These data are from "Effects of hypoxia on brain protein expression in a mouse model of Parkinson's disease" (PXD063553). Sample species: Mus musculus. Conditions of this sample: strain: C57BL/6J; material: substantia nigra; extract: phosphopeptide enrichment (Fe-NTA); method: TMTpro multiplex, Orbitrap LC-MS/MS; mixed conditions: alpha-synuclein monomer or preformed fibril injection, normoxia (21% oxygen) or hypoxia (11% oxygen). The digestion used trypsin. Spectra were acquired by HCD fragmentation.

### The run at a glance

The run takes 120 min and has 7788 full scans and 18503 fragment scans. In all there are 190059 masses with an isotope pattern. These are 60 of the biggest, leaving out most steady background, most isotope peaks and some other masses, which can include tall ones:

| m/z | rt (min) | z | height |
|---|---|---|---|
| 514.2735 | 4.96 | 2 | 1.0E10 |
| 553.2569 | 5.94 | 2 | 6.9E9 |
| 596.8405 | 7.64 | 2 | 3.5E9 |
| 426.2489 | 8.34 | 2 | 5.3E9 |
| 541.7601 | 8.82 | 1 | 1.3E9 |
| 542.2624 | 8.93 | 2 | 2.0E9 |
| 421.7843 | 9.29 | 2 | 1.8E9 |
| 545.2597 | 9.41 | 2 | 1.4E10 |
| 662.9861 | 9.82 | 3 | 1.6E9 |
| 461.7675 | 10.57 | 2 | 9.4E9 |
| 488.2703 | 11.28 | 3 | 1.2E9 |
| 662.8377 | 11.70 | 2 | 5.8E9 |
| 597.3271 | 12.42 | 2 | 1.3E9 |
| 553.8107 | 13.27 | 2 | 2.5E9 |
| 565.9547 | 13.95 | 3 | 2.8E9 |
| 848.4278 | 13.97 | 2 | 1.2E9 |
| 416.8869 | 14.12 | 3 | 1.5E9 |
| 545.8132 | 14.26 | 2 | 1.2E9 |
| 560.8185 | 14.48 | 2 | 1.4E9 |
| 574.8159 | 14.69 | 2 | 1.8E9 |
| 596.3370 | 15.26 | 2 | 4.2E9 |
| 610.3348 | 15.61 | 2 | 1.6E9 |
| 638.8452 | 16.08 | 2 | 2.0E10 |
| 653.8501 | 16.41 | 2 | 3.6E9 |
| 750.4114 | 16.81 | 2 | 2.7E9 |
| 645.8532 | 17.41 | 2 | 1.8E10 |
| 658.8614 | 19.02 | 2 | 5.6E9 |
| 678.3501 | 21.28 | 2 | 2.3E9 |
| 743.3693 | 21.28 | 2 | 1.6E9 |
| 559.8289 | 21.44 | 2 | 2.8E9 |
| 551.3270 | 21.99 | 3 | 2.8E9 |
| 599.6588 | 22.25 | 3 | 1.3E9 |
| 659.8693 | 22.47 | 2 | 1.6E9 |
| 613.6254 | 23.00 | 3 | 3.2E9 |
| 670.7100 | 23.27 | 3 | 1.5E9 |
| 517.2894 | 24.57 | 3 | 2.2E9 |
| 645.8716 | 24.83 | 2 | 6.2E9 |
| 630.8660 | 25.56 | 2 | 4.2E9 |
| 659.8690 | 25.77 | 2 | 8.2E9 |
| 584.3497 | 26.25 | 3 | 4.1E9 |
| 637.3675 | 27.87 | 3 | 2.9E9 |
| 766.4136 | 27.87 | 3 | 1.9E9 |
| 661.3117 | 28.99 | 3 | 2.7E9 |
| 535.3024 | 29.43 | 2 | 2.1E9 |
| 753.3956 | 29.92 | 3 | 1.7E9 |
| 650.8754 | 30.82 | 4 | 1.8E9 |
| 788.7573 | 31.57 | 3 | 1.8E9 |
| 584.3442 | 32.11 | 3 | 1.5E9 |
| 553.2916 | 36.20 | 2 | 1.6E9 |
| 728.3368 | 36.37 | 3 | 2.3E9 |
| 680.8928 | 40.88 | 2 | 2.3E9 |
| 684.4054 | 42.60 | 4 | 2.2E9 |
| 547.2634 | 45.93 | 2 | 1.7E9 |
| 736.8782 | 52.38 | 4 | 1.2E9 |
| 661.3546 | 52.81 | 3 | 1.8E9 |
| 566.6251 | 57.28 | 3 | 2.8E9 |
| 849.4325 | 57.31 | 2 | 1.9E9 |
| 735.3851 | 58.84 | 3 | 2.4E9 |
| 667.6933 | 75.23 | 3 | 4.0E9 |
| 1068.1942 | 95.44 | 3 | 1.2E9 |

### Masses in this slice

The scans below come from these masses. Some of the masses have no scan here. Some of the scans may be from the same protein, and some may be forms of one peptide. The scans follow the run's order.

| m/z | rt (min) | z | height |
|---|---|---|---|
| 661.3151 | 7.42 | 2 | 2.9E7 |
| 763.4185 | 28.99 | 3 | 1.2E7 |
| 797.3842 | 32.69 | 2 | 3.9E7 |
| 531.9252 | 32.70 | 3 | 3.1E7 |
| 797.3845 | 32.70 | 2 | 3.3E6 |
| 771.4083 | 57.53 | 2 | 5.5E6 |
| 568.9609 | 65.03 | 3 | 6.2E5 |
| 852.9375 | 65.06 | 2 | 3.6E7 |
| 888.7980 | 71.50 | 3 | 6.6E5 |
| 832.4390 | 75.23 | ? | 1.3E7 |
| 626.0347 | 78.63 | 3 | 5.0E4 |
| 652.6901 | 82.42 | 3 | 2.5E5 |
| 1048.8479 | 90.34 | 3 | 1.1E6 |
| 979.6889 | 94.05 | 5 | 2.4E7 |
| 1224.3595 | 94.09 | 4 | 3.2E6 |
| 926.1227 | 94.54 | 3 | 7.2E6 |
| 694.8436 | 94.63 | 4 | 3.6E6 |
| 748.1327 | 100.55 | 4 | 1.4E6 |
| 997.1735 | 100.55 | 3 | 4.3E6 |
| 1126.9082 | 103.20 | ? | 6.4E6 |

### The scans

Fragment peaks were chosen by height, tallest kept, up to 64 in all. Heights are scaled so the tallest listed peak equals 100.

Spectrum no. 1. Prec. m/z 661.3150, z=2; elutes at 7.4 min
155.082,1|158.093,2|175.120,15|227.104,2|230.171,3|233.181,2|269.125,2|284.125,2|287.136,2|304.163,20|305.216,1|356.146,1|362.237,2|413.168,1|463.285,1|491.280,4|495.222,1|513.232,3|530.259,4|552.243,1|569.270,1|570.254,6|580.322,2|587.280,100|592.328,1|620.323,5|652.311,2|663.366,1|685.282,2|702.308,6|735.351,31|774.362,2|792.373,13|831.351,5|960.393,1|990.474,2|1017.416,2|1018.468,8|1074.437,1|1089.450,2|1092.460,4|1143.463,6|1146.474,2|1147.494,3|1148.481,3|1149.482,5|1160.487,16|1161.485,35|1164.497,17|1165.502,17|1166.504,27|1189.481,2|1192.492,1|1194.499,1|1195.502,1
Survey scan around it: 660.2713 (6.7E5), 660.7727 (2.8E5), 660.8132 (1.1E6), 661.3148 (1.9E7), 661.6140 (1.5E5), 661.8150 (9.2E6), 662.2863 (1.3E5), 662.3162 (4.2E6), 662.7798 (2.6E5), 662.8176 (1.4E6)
Peak annotations: y1 +R = 175.120, y2 +E = 304.163, y4 +PE = 530.259, y5 +G = 587.280, y6 +D = 702.308, y7 +E = 831.351, y8 +E = 960.393, b1 +[TMTpro]-G = 362.237, b2 +E = 491.280, b3 +E = 620.323, b4 +D = 735.351, b5 +G = 792.373, b7 +PE = 1018.468, y1-NH3 = 158.093, y2-NH3 = 287.136, y4-NH3 = 513.232, y5-H2O = 569.270, y5-NH3 = 570.254, y6-NH3 = 685.282, b5-H2O = 774.362, a2 = 463.285, a3 = 592.328, a7 = 990.474, p-H2O²⁺ = 652.311, int GP = 155.082, int PE = 227.104, int GPE = 284.125, int PEE = 356.146, int GPEE = 413.168, intact tag = 305.216
What it could be:
  [TMTpro]-GEEDGPEER (99%)
From: Heterogeneous nuclear ribonucleoprotein U-like protein 2 (Hnrnpul2, Q00PI9)

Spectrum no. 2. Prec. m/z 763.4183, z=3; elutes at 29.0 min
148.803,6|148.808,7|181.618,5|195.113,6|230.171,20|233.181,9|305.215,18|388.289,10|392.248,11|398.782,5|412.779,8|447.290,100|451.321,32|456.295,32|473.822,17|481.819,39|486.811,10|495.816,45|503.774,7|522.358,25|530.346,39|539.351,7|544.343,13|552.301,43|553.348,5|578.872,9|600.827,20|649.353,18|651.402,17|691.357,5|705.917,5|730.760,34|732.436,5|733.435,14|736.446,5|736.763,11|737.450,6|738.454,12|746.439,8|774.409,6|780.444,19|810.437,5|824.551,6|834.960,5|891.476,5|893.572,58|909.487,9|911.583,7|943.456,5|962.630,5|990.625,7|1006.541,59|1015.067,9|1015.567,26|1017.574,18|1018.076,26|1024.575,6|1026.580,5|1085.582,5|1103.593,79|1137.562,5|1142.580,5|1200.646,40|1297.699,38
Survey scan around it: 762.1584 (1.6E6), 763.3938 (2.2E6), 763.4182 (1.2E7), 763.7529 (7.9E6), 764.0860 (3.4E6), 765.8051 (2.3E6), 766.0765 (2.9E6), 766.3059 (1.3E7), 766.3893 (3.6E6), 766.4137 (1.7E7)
Peak annotations: y1 +K[TMTpro] = 451.321, y2 +A = 522.358, y3 +E = 651.402, y4 +E = 780.444, y5 +E = 909.487, y6 +P = 1006.541, y6²⁺ = 503.774, y7 +P = 1103.593, y7²⁺ = 552.301, y8 +P = 1200.646, y8²⁺ = 600.827, y9 +P = 1297.699, y9²⁺ = 649.353, b1 +[TMTpro]-S = 392.248, b2 +K[TMTpro] = 824.551, b2²⁺ = 412.779, y5-H2O = 891.476, y7-H2O = 1085.582, b3-H3PO4 = 893.572, b3-H3PO4²⁺ = 447.290, b4-H3PO4 = 990.625, b4-H3PO4²⁺ = 495.816, b5-H3PO4²⁺ = 544.343, b8-H3PO4²⁺ = 705.917, b10-H3PO4²⁺ = 834.960, p-H3PO4³⁺ = 730.760, int PP = 195.113, intact tag = 305.215
What it could be:
  [TMTpro]-SK[TMTpro]S[Phospho]PPPPEEEAK[TMTpro] (99%)
From: Heterogeneous nuclear ribonucleoprotein U-like protein 2 (Hnrnpul2, Q00PI9)

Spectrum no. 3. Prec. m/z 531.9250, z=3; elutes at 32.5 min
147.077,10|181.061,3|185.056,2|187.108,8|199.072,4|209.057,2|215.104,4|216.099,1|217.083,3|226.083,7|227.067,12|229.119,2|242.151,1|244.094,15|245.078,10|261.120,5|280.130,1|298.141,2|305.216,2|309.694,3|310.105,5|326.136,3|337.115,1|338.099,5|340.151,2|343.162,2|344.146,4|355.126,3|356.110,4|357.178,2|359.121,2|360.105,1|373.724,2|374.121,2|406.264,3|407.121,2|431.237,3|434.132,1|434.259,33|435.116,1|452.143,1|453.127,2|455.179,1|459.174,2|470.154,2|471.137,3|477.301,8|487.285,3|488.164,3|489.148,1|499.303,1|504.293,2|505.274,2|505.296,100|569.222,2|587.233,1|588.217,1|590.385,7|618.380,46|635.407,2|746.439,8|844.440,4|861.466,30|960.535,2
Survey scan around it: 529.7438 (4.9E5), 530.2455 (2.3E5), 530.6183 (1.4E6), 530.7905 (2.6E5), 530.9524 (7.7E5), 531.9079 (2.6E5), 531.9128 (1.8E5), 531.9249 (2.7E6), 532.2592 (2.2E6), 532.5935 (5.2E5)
Peak annotations: y1 +Q = 147.077, y2 +N = 261.120, y8³⁺ = 326.136, b1 +[TMTpro]-E = 434.259, b2 +A = 505.296, b3 +L = 618.380, b4 +Q = 746.439, b5 +D = 861.466, b6 +V = 960.535, y2-NH3 = 244.094, y4-NH3 = 488.164, b2-H2O = 487.285, b5-NH3 = 844.440, a1 = 406.264, a2 = 477.301, a3 = 590.385, int DV-CO = 187.108, int DV = 215.104, int ED-CO = 217.083, int ED-H2O = 227.067, int VE = 229.119, int LQ = 242.151, int ED = 245.078, int QDV = 343.162, int DVE = 344.146, int EDE-H2O = 356.110, int LQD = 357.178, int DEN = 359.121, int EDE = 374.121, int DVED = 459.174, intact tag = 305.216
What it could be:
  [TMTpro]-EALQDVEDENQ (99%)
From: 14-3-3 protein epsilon (Ywhae, P62259)

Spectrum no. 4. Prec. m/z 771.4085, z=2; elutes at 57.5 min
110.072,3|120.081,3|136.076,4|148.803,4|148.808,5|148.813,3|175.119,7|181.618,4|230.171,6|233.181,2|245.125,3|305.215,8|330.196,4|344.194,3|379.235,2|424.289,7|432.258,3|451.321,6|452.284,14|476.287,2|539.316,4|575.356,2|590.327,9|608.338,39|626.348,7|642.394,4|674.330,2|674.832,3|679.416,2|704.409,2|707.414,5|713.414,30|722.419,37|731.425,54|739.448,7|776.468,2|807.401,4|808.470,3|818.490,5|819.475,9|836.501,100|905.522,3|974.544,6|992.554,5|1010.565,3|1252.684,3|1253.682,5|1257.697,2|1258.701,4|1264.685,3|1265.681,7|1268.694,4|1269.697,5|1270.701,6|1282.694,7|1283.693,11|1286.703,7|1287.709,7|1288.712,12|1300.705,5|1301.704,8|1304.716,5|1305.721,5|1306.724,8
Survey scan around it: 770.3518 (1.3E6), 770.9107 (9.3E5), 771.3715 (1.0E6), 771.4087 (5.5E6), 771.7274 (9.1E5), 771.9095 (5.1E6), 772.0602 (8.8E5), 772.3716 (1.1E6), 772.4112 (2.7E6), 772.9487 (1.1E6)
Peak annotations: y1 +R = 175.119, y4 +AVS = 432.258, y6 +PL = 642.394, y7 +P = 739.448, y8 +P = 836.501, b1 +[TMTpro]-F = 452.284, b2 +S = 539.316, y2-NH3 = 245.125, y3-NH3 = 344.194, y8-H2O = 818.490, y8-NH3 = 819.475, y9-H3PO4 = 905.522, y10-H3PO4 = 992.554, b3-H3PO4 = 608.338, a1 = 424.289, p-H3PO4²⁺ = 722.419, int PPLA = 379.235, int PPPLA = 476.287, int PPPLAV = 575.356, imm F = 120.081, intact tag = 305.215
What it could be:
  [TMTpro]-FSS[Phospho]PPPLAVSR (99%)
From: Ras-specific guanine nucleotide-releasing factor 2 (Rasgrf2, P70392)

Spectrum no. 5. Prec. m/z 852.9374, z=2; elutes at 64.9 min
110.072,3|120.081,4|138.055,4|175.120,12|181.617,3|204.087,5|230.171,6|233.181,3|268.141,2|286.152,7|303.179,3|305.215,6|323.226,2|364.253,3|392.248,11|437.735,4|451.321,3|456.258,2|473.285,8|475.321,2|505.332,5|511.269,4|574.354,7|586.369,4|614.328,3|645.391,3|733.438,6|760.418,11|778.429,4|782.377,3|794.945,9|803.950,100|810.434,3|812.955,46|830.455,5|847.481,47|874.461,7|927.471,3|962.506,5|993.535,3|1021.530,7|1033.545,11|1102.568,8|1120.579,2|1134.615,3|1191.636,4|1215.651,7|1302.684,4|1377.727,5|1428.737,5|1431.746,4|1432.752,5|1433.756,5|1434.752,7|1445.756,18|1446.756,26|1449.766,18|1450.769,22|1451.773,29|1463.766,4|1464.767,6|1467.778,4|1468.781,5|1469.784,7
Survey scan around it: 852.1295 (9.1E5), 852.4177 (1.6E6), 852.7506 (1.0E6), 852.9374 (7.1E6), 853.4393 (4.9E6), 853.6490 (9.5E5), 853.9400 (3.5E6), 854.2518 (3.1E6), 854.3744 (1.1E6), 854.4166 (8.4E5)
Peak annotations: y1 +R = 175.120, y2 +Q = 303.179, y4 +GI = 473.285, y5 +I = 586.369, y6 +F = 733.438, y7 +N = 847.481, y8 +D = 962.506, y9 +A = 1033.545, b1 +[TMTpro]-S = 392.248, b2 +L = 505.332, y2-NH3 = 286.152, y4-NH3 = 456.258, y7-NH3 = 830.455, y10-H3PO4 = 1102.568, y11-H3PO4 = 1215.651, b3-H3PO4 = 574.354, b4-H3PO4 = 645.391, b5-H3PO4 = 760.418, b6-H3PO4 = 874.461, b7-H3PO4 = 1021.530, b8-H3PO4 = 1134.615, b9-H3PO4 = 1191.636, a1 = 364.253, p-H3PO4²⁺ = 803.950, imm F = 120.081, intact tag = 305.215
What it could be:
  [TMTpro]-SLS[Phospho]ADNFIGIQR (99%)
From: Cyclin-Y-like protein 1 (Ccnyl1, D3YUJ3)

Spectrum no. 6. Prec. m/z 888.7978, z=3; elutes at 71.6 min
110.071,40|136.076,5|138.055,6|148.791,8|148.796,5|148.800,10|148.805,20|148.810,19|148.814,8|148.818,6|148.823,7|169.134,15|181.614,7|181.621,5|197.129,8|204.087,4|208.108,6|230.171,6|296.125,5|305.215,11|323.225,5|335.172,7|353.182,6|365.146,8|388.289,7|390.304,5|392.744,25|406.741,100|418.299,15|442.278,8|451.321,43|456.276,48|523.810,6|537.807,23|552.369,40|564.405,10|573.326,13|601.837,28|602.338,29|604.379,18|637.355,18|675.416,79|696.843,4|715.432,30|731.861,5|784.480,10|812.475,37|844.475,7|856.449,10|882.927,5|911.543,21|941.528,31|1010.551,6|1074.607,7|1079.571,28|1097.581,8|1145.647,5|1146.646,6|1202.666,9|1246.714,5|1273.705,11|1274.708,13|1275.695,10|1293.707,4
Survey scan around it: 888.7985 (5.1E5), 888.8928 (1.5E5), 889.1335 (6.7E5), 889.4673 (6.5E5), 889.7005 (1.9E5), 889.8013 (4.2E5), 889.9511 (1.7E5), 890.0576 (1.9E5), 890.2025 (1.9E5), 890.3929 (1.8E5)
Peak annotations: y1 +K[TMTpro] = 451.321, y2 +T = 552.369, y3 +Y = 715.432, y4 +E = 844.475, y5 +P = 941.528, y10²⁺ = 731.861, b1 +[TMTpro]-L = 418.299, b2 +W = 604.379, b3 +A = 675.416, b4 +H = 812.475, b4²⁺ = 406.741, b5 +V = 911.543, b5²⁺ = 456.276, b6 +Y = 1074.607, b6²⁺ = 537.807, b7 +A = 1145.647, b7²⁺ = 573.326, b8 +G = 1202.666, b8²⁺ = 601.837, b9 +A = 1273.705, b9²⁺ = 637.355, y6-H3PO4 = 1010.551, y7-H3PO4 = 1097.581, y9-H3PO4 = 1293.707, a1 = 390.304, a4 = 784.480, int PV-CO = 169.134, int PV = 197.129, imm H = 110.071, imm Y = 136.076, intact tag = 305.215, b8²⁺ M+1 = 602.338, b7 M+1 = 1146.646, b9 M+1 = 1274.708
What it could be:
  [TMTpro]-LWAHVYAGAPVSS[Phospho]PEYTK[TMTpro] (85%)
  [TMTpro]-LWAHVYAGAPVS[Phospho]SPEYTK[TMTpro] (10%)
These differ only in where the modification sits.
From: Ubiquitin-conjugating enzyme E2 K (Ube2k, P61087)

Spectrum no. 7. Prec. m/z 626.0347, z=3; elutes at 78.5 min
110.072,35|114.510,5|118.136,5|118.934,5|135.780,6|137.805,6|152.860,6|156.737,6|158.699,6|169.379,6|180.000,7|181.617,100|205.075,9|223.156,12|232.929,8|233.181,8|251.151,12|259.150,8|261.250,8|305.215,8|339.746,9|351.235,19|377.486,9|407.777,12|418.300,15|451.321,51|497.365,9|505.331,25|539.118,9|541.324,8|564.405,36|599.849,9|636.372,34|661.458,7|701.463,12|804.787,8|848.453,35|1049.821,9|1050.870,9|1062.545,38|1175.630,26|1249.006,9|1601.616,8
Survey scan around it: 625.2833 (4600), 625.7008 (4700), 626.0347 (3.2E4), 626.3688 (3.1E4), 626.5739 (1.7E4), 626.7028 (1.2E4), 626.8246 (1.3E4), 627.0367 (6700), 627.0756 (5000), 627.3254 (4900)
Peak annotations: y1 +K[TMTpro] = 451.321, y2 +I = 564.405, y3 +H = 701.463, y3²⁺ = 351.235, y4²⁺ +L = 407.777, b1 +[TMTpro]-I = 418.300, b2 +S = 505.331, b3 +M = 636.372, b5 +PD = 848.453, b7 +VD = 1062.545, b8 +L = 1175.630, int LH-CO = 223.156, int LH = 251.151, imm H = 110.072, intact tag = 305.215
What it could be:
  [TMTpro]-ISMPDVDLHIK[TMTpro] (50%)
  [TMTpro]-ISMPDVDLHLK[TMTpro] (50%)
The sequence fits with Ile and with Leu.
From: AHNAK nucleoprotein (Ahnak, E9Q616)

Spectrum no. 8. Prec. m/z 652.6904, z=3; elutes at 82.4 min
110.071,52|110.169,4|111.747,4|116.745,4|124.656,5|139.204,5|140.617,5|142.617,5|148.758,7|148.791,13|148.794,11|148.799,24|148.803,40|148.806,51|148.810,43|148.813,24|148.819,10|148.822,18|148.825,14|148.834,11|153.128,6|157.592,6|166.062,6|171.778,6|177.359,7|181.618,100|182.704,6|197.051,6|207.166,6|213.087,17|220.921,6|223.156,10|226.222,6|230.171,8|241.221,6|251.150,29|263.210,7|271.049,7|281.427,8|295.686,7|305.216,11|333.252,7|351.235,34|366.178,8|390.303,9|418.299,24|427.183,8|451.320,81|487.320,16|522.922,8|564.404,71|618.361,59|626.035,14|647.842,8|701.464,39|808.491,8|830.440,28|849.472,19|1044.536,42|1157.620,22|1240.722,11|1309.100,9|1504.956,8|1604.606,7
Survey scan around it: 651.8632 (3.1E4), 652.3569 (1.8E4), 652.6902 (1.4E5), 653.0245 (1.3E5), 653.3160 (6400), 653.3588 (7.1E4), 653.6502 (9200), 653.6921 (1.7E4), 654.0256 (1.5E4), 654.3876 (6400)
Peak annotations: y1 +K[TMTpro] = 451.320, y2 +I = 564.404, y3 +H = 701.464, y3²⁺ = 351.235, y8 = 1240.722, b1 +[TMTpro]-I = 418.299, b2-H3PO4 = 487.320, b3-H3PO4 = 618.361, b5-H3PO4 = 830.440, b7-H3PO4 = 1044.536, b8-H3PO4 = 1157.620, b9-H3PO4²⁺ = 647.842, a1 = 390.303, int PD = 213.087, int LH-CO = 223.156, int LH = 251.150, int DLH = 366.178, int PDVD = 427.183, imm H = 110.071, intact tag = 305.216
What it could be:
  [TMTpro]-IS[Phospho]MPDVDLHIK[TMTpro] (50%)
  [TMTpro]-IS[Phospho]MPDVDLHLK[TMTpro] (50%)
The sequence fits with Ile and with Leu.
From: AHNAK nucleoprotein (Ahnak, E9Q616)

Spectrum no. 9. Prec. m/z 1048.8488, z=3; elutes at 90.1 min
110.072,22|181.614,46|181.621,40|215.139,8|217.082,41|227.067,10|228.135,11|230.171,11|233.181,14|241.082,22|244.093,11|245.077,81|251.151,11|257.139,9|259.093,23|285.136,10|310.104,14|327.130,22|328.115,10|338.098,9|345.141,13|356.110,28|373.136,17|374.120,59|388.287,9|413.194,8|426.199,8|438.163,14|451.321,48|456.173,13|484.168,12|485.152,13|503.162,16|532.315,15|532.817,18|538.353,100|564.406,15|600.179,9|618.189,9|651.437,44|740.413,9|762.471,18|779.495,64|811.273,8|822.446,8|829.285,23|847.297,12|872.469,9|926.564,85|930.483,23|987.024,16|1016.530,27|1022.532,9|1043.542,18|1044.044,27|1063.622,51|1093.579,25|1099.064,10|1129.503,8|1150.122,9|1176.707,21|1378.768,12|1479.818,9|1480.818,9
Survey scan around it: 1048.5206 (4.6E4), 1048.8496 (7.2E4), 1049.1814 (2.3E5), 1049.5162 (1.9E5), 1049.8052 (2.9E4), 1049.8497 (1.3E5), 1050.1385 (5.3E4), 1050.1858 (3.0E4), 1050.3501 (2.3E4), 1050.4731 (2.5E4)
Peak annotations: y1 +K[TMTpro] = 451.321, y2 +S = 538.353, y3 +I = 651.437, y4 +Q = 779.495, y5 +F = 926.564, y6 +H = 1063.622, y6²⁺ = 532.315, y7 +L = 1176.707, y9 +SD = 1378.768, y10 +T = 1479.818, y10²⁺ = 740.413, y12²⁺ +TY = 872.469, y15²⁺ +NLD = 1043.542, b2 +DE = 245.077, b3 +E = 374.120, b4 +E = 503.162, b5 +D = 618.189, b7 +QT = 847.297, y4-NH3 = 762.471, b2-H2O = 227.067, b3-H2O = 356.110, b4-H2O = 485.152, b5-H2O = 600.179, b7-H2O = 829.285, a2 = 217.082, int TL = 215.139, int NL = 228.135, int EE-H2O = 241.082, int DQ = 244.093, int LH = 251.151, int HF-CO = 257.139, int EE = 259.093, int HF = 285.136, int DQT-H2O = 327.130, int DQT = 345.141, int EDQ = 373.136, int HFQ = 413.194, imm H = 110.072, y6²⁺ M+1 = 532.817, y15²⁺ M+1 = 1044.044, y10 M+1 = 1480.818
What it could be:
  DEEEDQTLVNLDTYTSDLHFQISK[TMTpro] (99%)
From: Heterogeneous nuclear ribonucleoprotein U-like protein 2 (Hnrnpul2, Q00PI9)

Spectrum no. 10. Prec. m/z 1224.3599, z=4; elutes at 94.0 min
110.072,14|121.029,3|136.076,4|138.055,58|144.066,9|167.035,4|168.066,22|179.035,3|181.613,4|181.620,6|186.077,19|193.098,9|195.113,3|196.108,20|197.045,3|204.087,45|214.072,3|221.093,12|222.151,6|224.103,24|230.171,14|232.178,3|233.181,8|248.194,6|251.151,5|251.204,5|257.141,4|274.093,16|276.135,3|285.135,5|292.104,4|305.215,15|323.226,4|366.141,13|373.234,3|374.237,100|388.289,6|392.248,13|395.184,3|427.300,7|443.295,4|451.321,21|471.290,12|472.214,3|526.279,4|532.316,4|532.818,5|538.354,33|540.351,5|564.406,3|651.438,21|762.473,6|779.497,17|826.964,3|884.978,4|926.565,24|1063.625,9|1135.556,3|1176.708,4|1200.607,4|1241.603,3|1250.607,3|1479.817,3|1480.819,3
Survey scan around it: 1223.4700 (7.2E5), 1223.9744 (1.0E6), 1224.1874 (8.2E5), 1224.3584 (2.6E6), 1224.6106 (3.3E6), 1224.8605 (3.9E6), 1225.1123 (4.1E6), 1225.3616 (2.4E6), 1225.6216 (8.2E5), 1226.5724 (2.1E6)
Against scan 9, the neutral mass is about 1749.89 Da heavier. Shared peaks include that scan's y2, y3, y4, y5, y6, y6²⁺, y7 and y10.
Peak annotations: y1 +K[TMTpro] = 451.321, y2 +S = 538.354, y3 +I = 651.438, y4 +Q = 779.497, y5 +F = 926.565, y6 +H = 1063.625, y6²⁺ = 532.316, y7 +L = 1176.708, y10 +TSD = 1479.817, b1 +[TMTpro]-S[Phospho] = 472.214, y4-NH3 = 762.473, b2-H3PO4 = 471.290, b10-H3PO4²⁺ = 826.964, b15-H3PO4²⁺ = 1135.556, int LHFQ = 526.279, imm H = 110.072, imm Y = 136.076, intact tag = 305.215, y6²⁺ M+1 = 532.818, y10 M+1 = 1480.819
What it could be:
  [TMTpro]-S[Phospho]PPPPEEEAK[TMTpro]DEEEDQTLVNLDTYTSDLHFQISK[TMTpro] (90%)
From: Heterogeneous nuclear ribonucleoprotein U-like protein 2 (Hnrnpul2, Q00PI9)

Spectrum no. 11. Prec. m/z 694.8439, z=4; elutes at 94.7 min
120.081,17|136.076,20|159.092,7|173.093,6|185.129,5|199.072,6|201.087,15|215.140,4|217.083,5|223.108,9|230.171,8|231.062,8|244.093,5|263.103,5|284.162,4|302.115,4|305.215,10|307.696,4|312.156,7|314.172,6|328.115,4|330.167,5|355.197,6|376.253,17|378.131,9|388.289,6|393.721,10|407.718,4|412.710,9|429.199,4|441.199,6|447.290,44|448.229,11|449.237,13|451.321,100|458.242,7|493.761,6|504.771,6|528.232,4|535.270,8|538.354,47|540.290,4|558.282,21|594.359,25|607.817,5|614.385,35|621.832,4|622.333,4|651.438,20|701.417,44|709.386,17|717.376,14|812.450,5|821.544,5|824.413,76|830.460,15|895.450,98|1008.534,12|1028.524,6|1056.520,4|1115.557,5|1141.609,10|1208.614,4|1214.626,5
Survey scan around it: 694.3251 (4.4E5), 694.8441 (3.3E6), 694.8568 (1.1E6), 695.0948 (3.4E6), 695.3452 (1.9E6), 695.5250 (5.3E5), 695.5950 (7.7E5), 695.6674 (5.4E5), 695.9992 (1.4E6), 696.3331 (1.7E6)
Peak annotations: y1 +K[TMTpro] = 451.321, y2 +Y = 614.385, y2²⁺ = 307.696, y3 +S = 701.417, y4 +E = 830.460, b1 +[TMTpro]-A = 376.253, b2 +A = 447.290, b3 +F = 594.359, b4 +D = 709.386, b5 +D = 824.413, b6 +A = 895.450, b7 +I = 1008.534, b9 +AE = 1208.614, y4-H2O = 812.450, y6-H3PO4 = 1028.524, y7-H3PO4 = 1141.609, y8-H3PO4²⁺ = 621.832, int AE-CO = 173.093, int AI = 185.129, int DT-H2O = 199.072, int AE = 201.087, int TL = 215.140, int DT = 217.083, int DD = 231.062, int FD = 263.103, int LDT-H2O = 312.156, int IAE = 314.172, int LDT = 330.167, int FDD = 378.131, int AELD = 429.199, imm F = 120.081, imm Y = 136.076, intact tag = 305.215, y8-H3PO4²⁺ M+1 = 622.333
What it could be:
  [TMTpro]-AAFDDAIAELDTLS[Phospho]EESYK[TMTpro] (95%)
From: 14-3-3 protein epsilon (Ywhae, P62259)

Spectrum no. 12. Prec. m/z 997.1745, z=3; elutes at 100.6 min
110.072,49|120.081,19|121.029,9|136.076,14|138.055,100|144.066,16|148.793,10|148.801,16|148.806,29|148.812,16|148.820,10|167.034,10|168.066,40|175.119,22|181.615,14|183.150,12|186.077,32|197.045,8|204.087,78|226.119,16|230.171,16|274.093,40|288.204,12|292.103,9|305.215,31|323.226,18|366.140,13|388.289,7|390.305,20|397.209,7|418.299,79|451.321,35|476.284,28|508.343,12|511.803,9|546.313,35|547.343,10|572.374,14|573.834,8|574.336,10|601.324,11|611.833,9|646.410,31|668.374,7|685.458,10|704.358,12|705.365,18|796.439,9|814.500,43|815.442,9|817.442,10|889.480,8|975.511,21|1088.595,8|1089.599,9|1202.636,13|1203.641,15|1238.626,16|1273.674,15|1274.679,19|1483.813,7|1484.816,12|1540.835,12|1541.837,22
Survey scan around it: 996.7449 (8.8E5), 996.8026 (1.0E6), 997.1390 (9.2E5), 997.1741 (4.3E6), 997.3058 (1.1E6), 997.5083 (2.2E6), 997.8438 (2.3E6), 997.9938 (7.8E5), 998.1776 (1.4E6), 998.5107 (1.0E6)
Peak annotations: y1 +R = 175.119, y2 +L = 288.204, y6 = 704.358, y7 +L = 817.442, y9 +SA = 975.511, y10 +L = 1088.595, y11 +N = 1202.636, y12 +A = 1273.674, y14 +PI = 1483.813, y15 +G = 1540.835, b1 +[TMTpro]-I = 418.299, b3 +PG = 572.374, b4 +L = 685.458, b5 +E = 814.500, b6²⁺ +H = 476.284, b7²⁺ +A = 511.803, b8-H3PO4²⁺ = 546.313, b9-H3PO4²⁺ = 611.833, a1 = 390.305, int PGLE = 397.209, imm H = 110.072, intact tag = 305.215, y10 M+1 = 1089.599, y11 M+1 = 1203.641, y12 M+1 = 1274.679, y14 M+1 = 1484.816, y15 M+1 = 1541.837
What it could be:
  [TMTpro]-IPGLEHAS[Phospho]MEGPIANLSALGTEELR (99%)
From: Cilia- and flagella-associated protein 36 (Cfap36, Q8C6E0)

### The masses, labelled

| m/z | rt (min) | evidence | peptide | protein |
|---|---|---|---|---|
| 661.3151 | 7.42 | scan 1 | [TMTpro]-GEEDGPEER | Hnrnpul2 |
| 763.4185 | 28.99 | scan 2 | [TMTpro]-SK[TMTpro]S[Phospho]PPPPEEEAK[TMTpro] | Hnrnpul2 |
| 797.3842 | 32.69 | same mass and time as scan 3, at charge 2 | [TMTpro]-EALQDVEDENQ | Ywhae |
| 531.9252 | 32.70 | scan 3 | [TMTpro]-EALQDVEDENQ | Ywhae |
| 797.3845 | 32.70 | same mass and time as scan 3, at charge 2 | [TMTpro]-EALQDVEDENQ | Ywhae |
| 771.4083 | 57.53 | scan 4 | [TMTpro]-FSS[Phospho]PPPLAVSR | Rasgrf2 |
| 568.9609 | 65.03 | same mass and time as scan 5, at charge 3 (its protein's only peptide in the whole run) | [TMTpro]-SLS[Phospho]ADNFIGIQR | Ccnyl1 (rests on one peptide) |
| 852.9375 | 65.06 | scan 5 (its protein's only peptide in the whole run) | [TMTpro]-SLS[Phospho]ADNFIGIQR | Ccnyl1 (rests on one peptide) |
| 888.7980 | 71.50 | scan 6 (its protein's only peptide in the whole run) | [TMTpro]-LWAHVYAGAPVSS[Phospho]PEYTK[TMTpro] (site uncertain) | Ube2k (rests on one peptide) |
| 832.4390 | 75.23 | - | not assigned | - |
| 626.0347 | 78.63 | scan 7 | [TMTpro]-ISMPDVDLHIK[TMTpro] (I or L uncertain) | Ahnak |
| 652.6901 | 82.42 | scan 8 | [TMTpro]-IS[Phospho]MPDVDLHIK[TMTpro] (I or L uncertain) | Ahnak |
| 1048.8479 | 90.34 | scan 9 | DEEEDQTLVNLDTYTSDLHFQISK[TMTpro] | Hnrnpul2 |
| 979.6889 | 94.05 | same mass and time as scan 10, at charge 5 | [TMTpro]-S[Phospho]PPPPEEEAK[TMTpro]DEEEDQTLVNLDTYTSDLHFQISK[TMTpro] | Hnrnpul2 |
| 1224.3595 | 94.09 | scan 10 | [TMTpro]-S[Phospho]PPPPEEEAK[TMTpro]DEEEDQTLVNLDTYTSDLHFQISK[TMTpro] | Hnrnpul2 |
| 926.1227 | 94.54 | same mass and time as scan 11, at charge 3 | [TMTpro]-AAFDDAIAELDTLS[Phospho]EESYK[TMTpro] | Ywhae |
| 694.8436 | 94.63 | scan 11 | [TMTpro]-AAFDDAIAELDTLS[Phospho]EESYK[TMTpro] | Ywhae |
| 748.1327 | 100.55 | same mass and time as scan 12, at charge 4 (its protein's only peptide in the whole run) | [TMTpro]-IPGLEHAS[Phospho]MEGPIANLSALGTEELR | Cfap36 (rests on one peptide) |
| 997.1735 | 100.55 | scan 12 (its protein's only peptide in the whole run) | [TMTpro]-IPGLEHAS[Phospho]MEGPIANLSALGTEELR | Cfap36 (rests on one peptide) |
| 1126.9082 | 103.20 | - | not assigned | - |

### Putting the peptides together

- Scans 1, 2, 9 and 10: 4 peptides of Heterogeneous nuclear ribonucleoprotein U-like protein 2 (Hnrnpul2, Q00PI9). These scans cover residues 150-158 and 224-259 of its 745 residues.
- Scans 3 and 11: 2 peptides of 14-3-3 protein epsilon (Ywhae, P62259). These scans cover residues 197-215 and 245-255 of its 255 residues.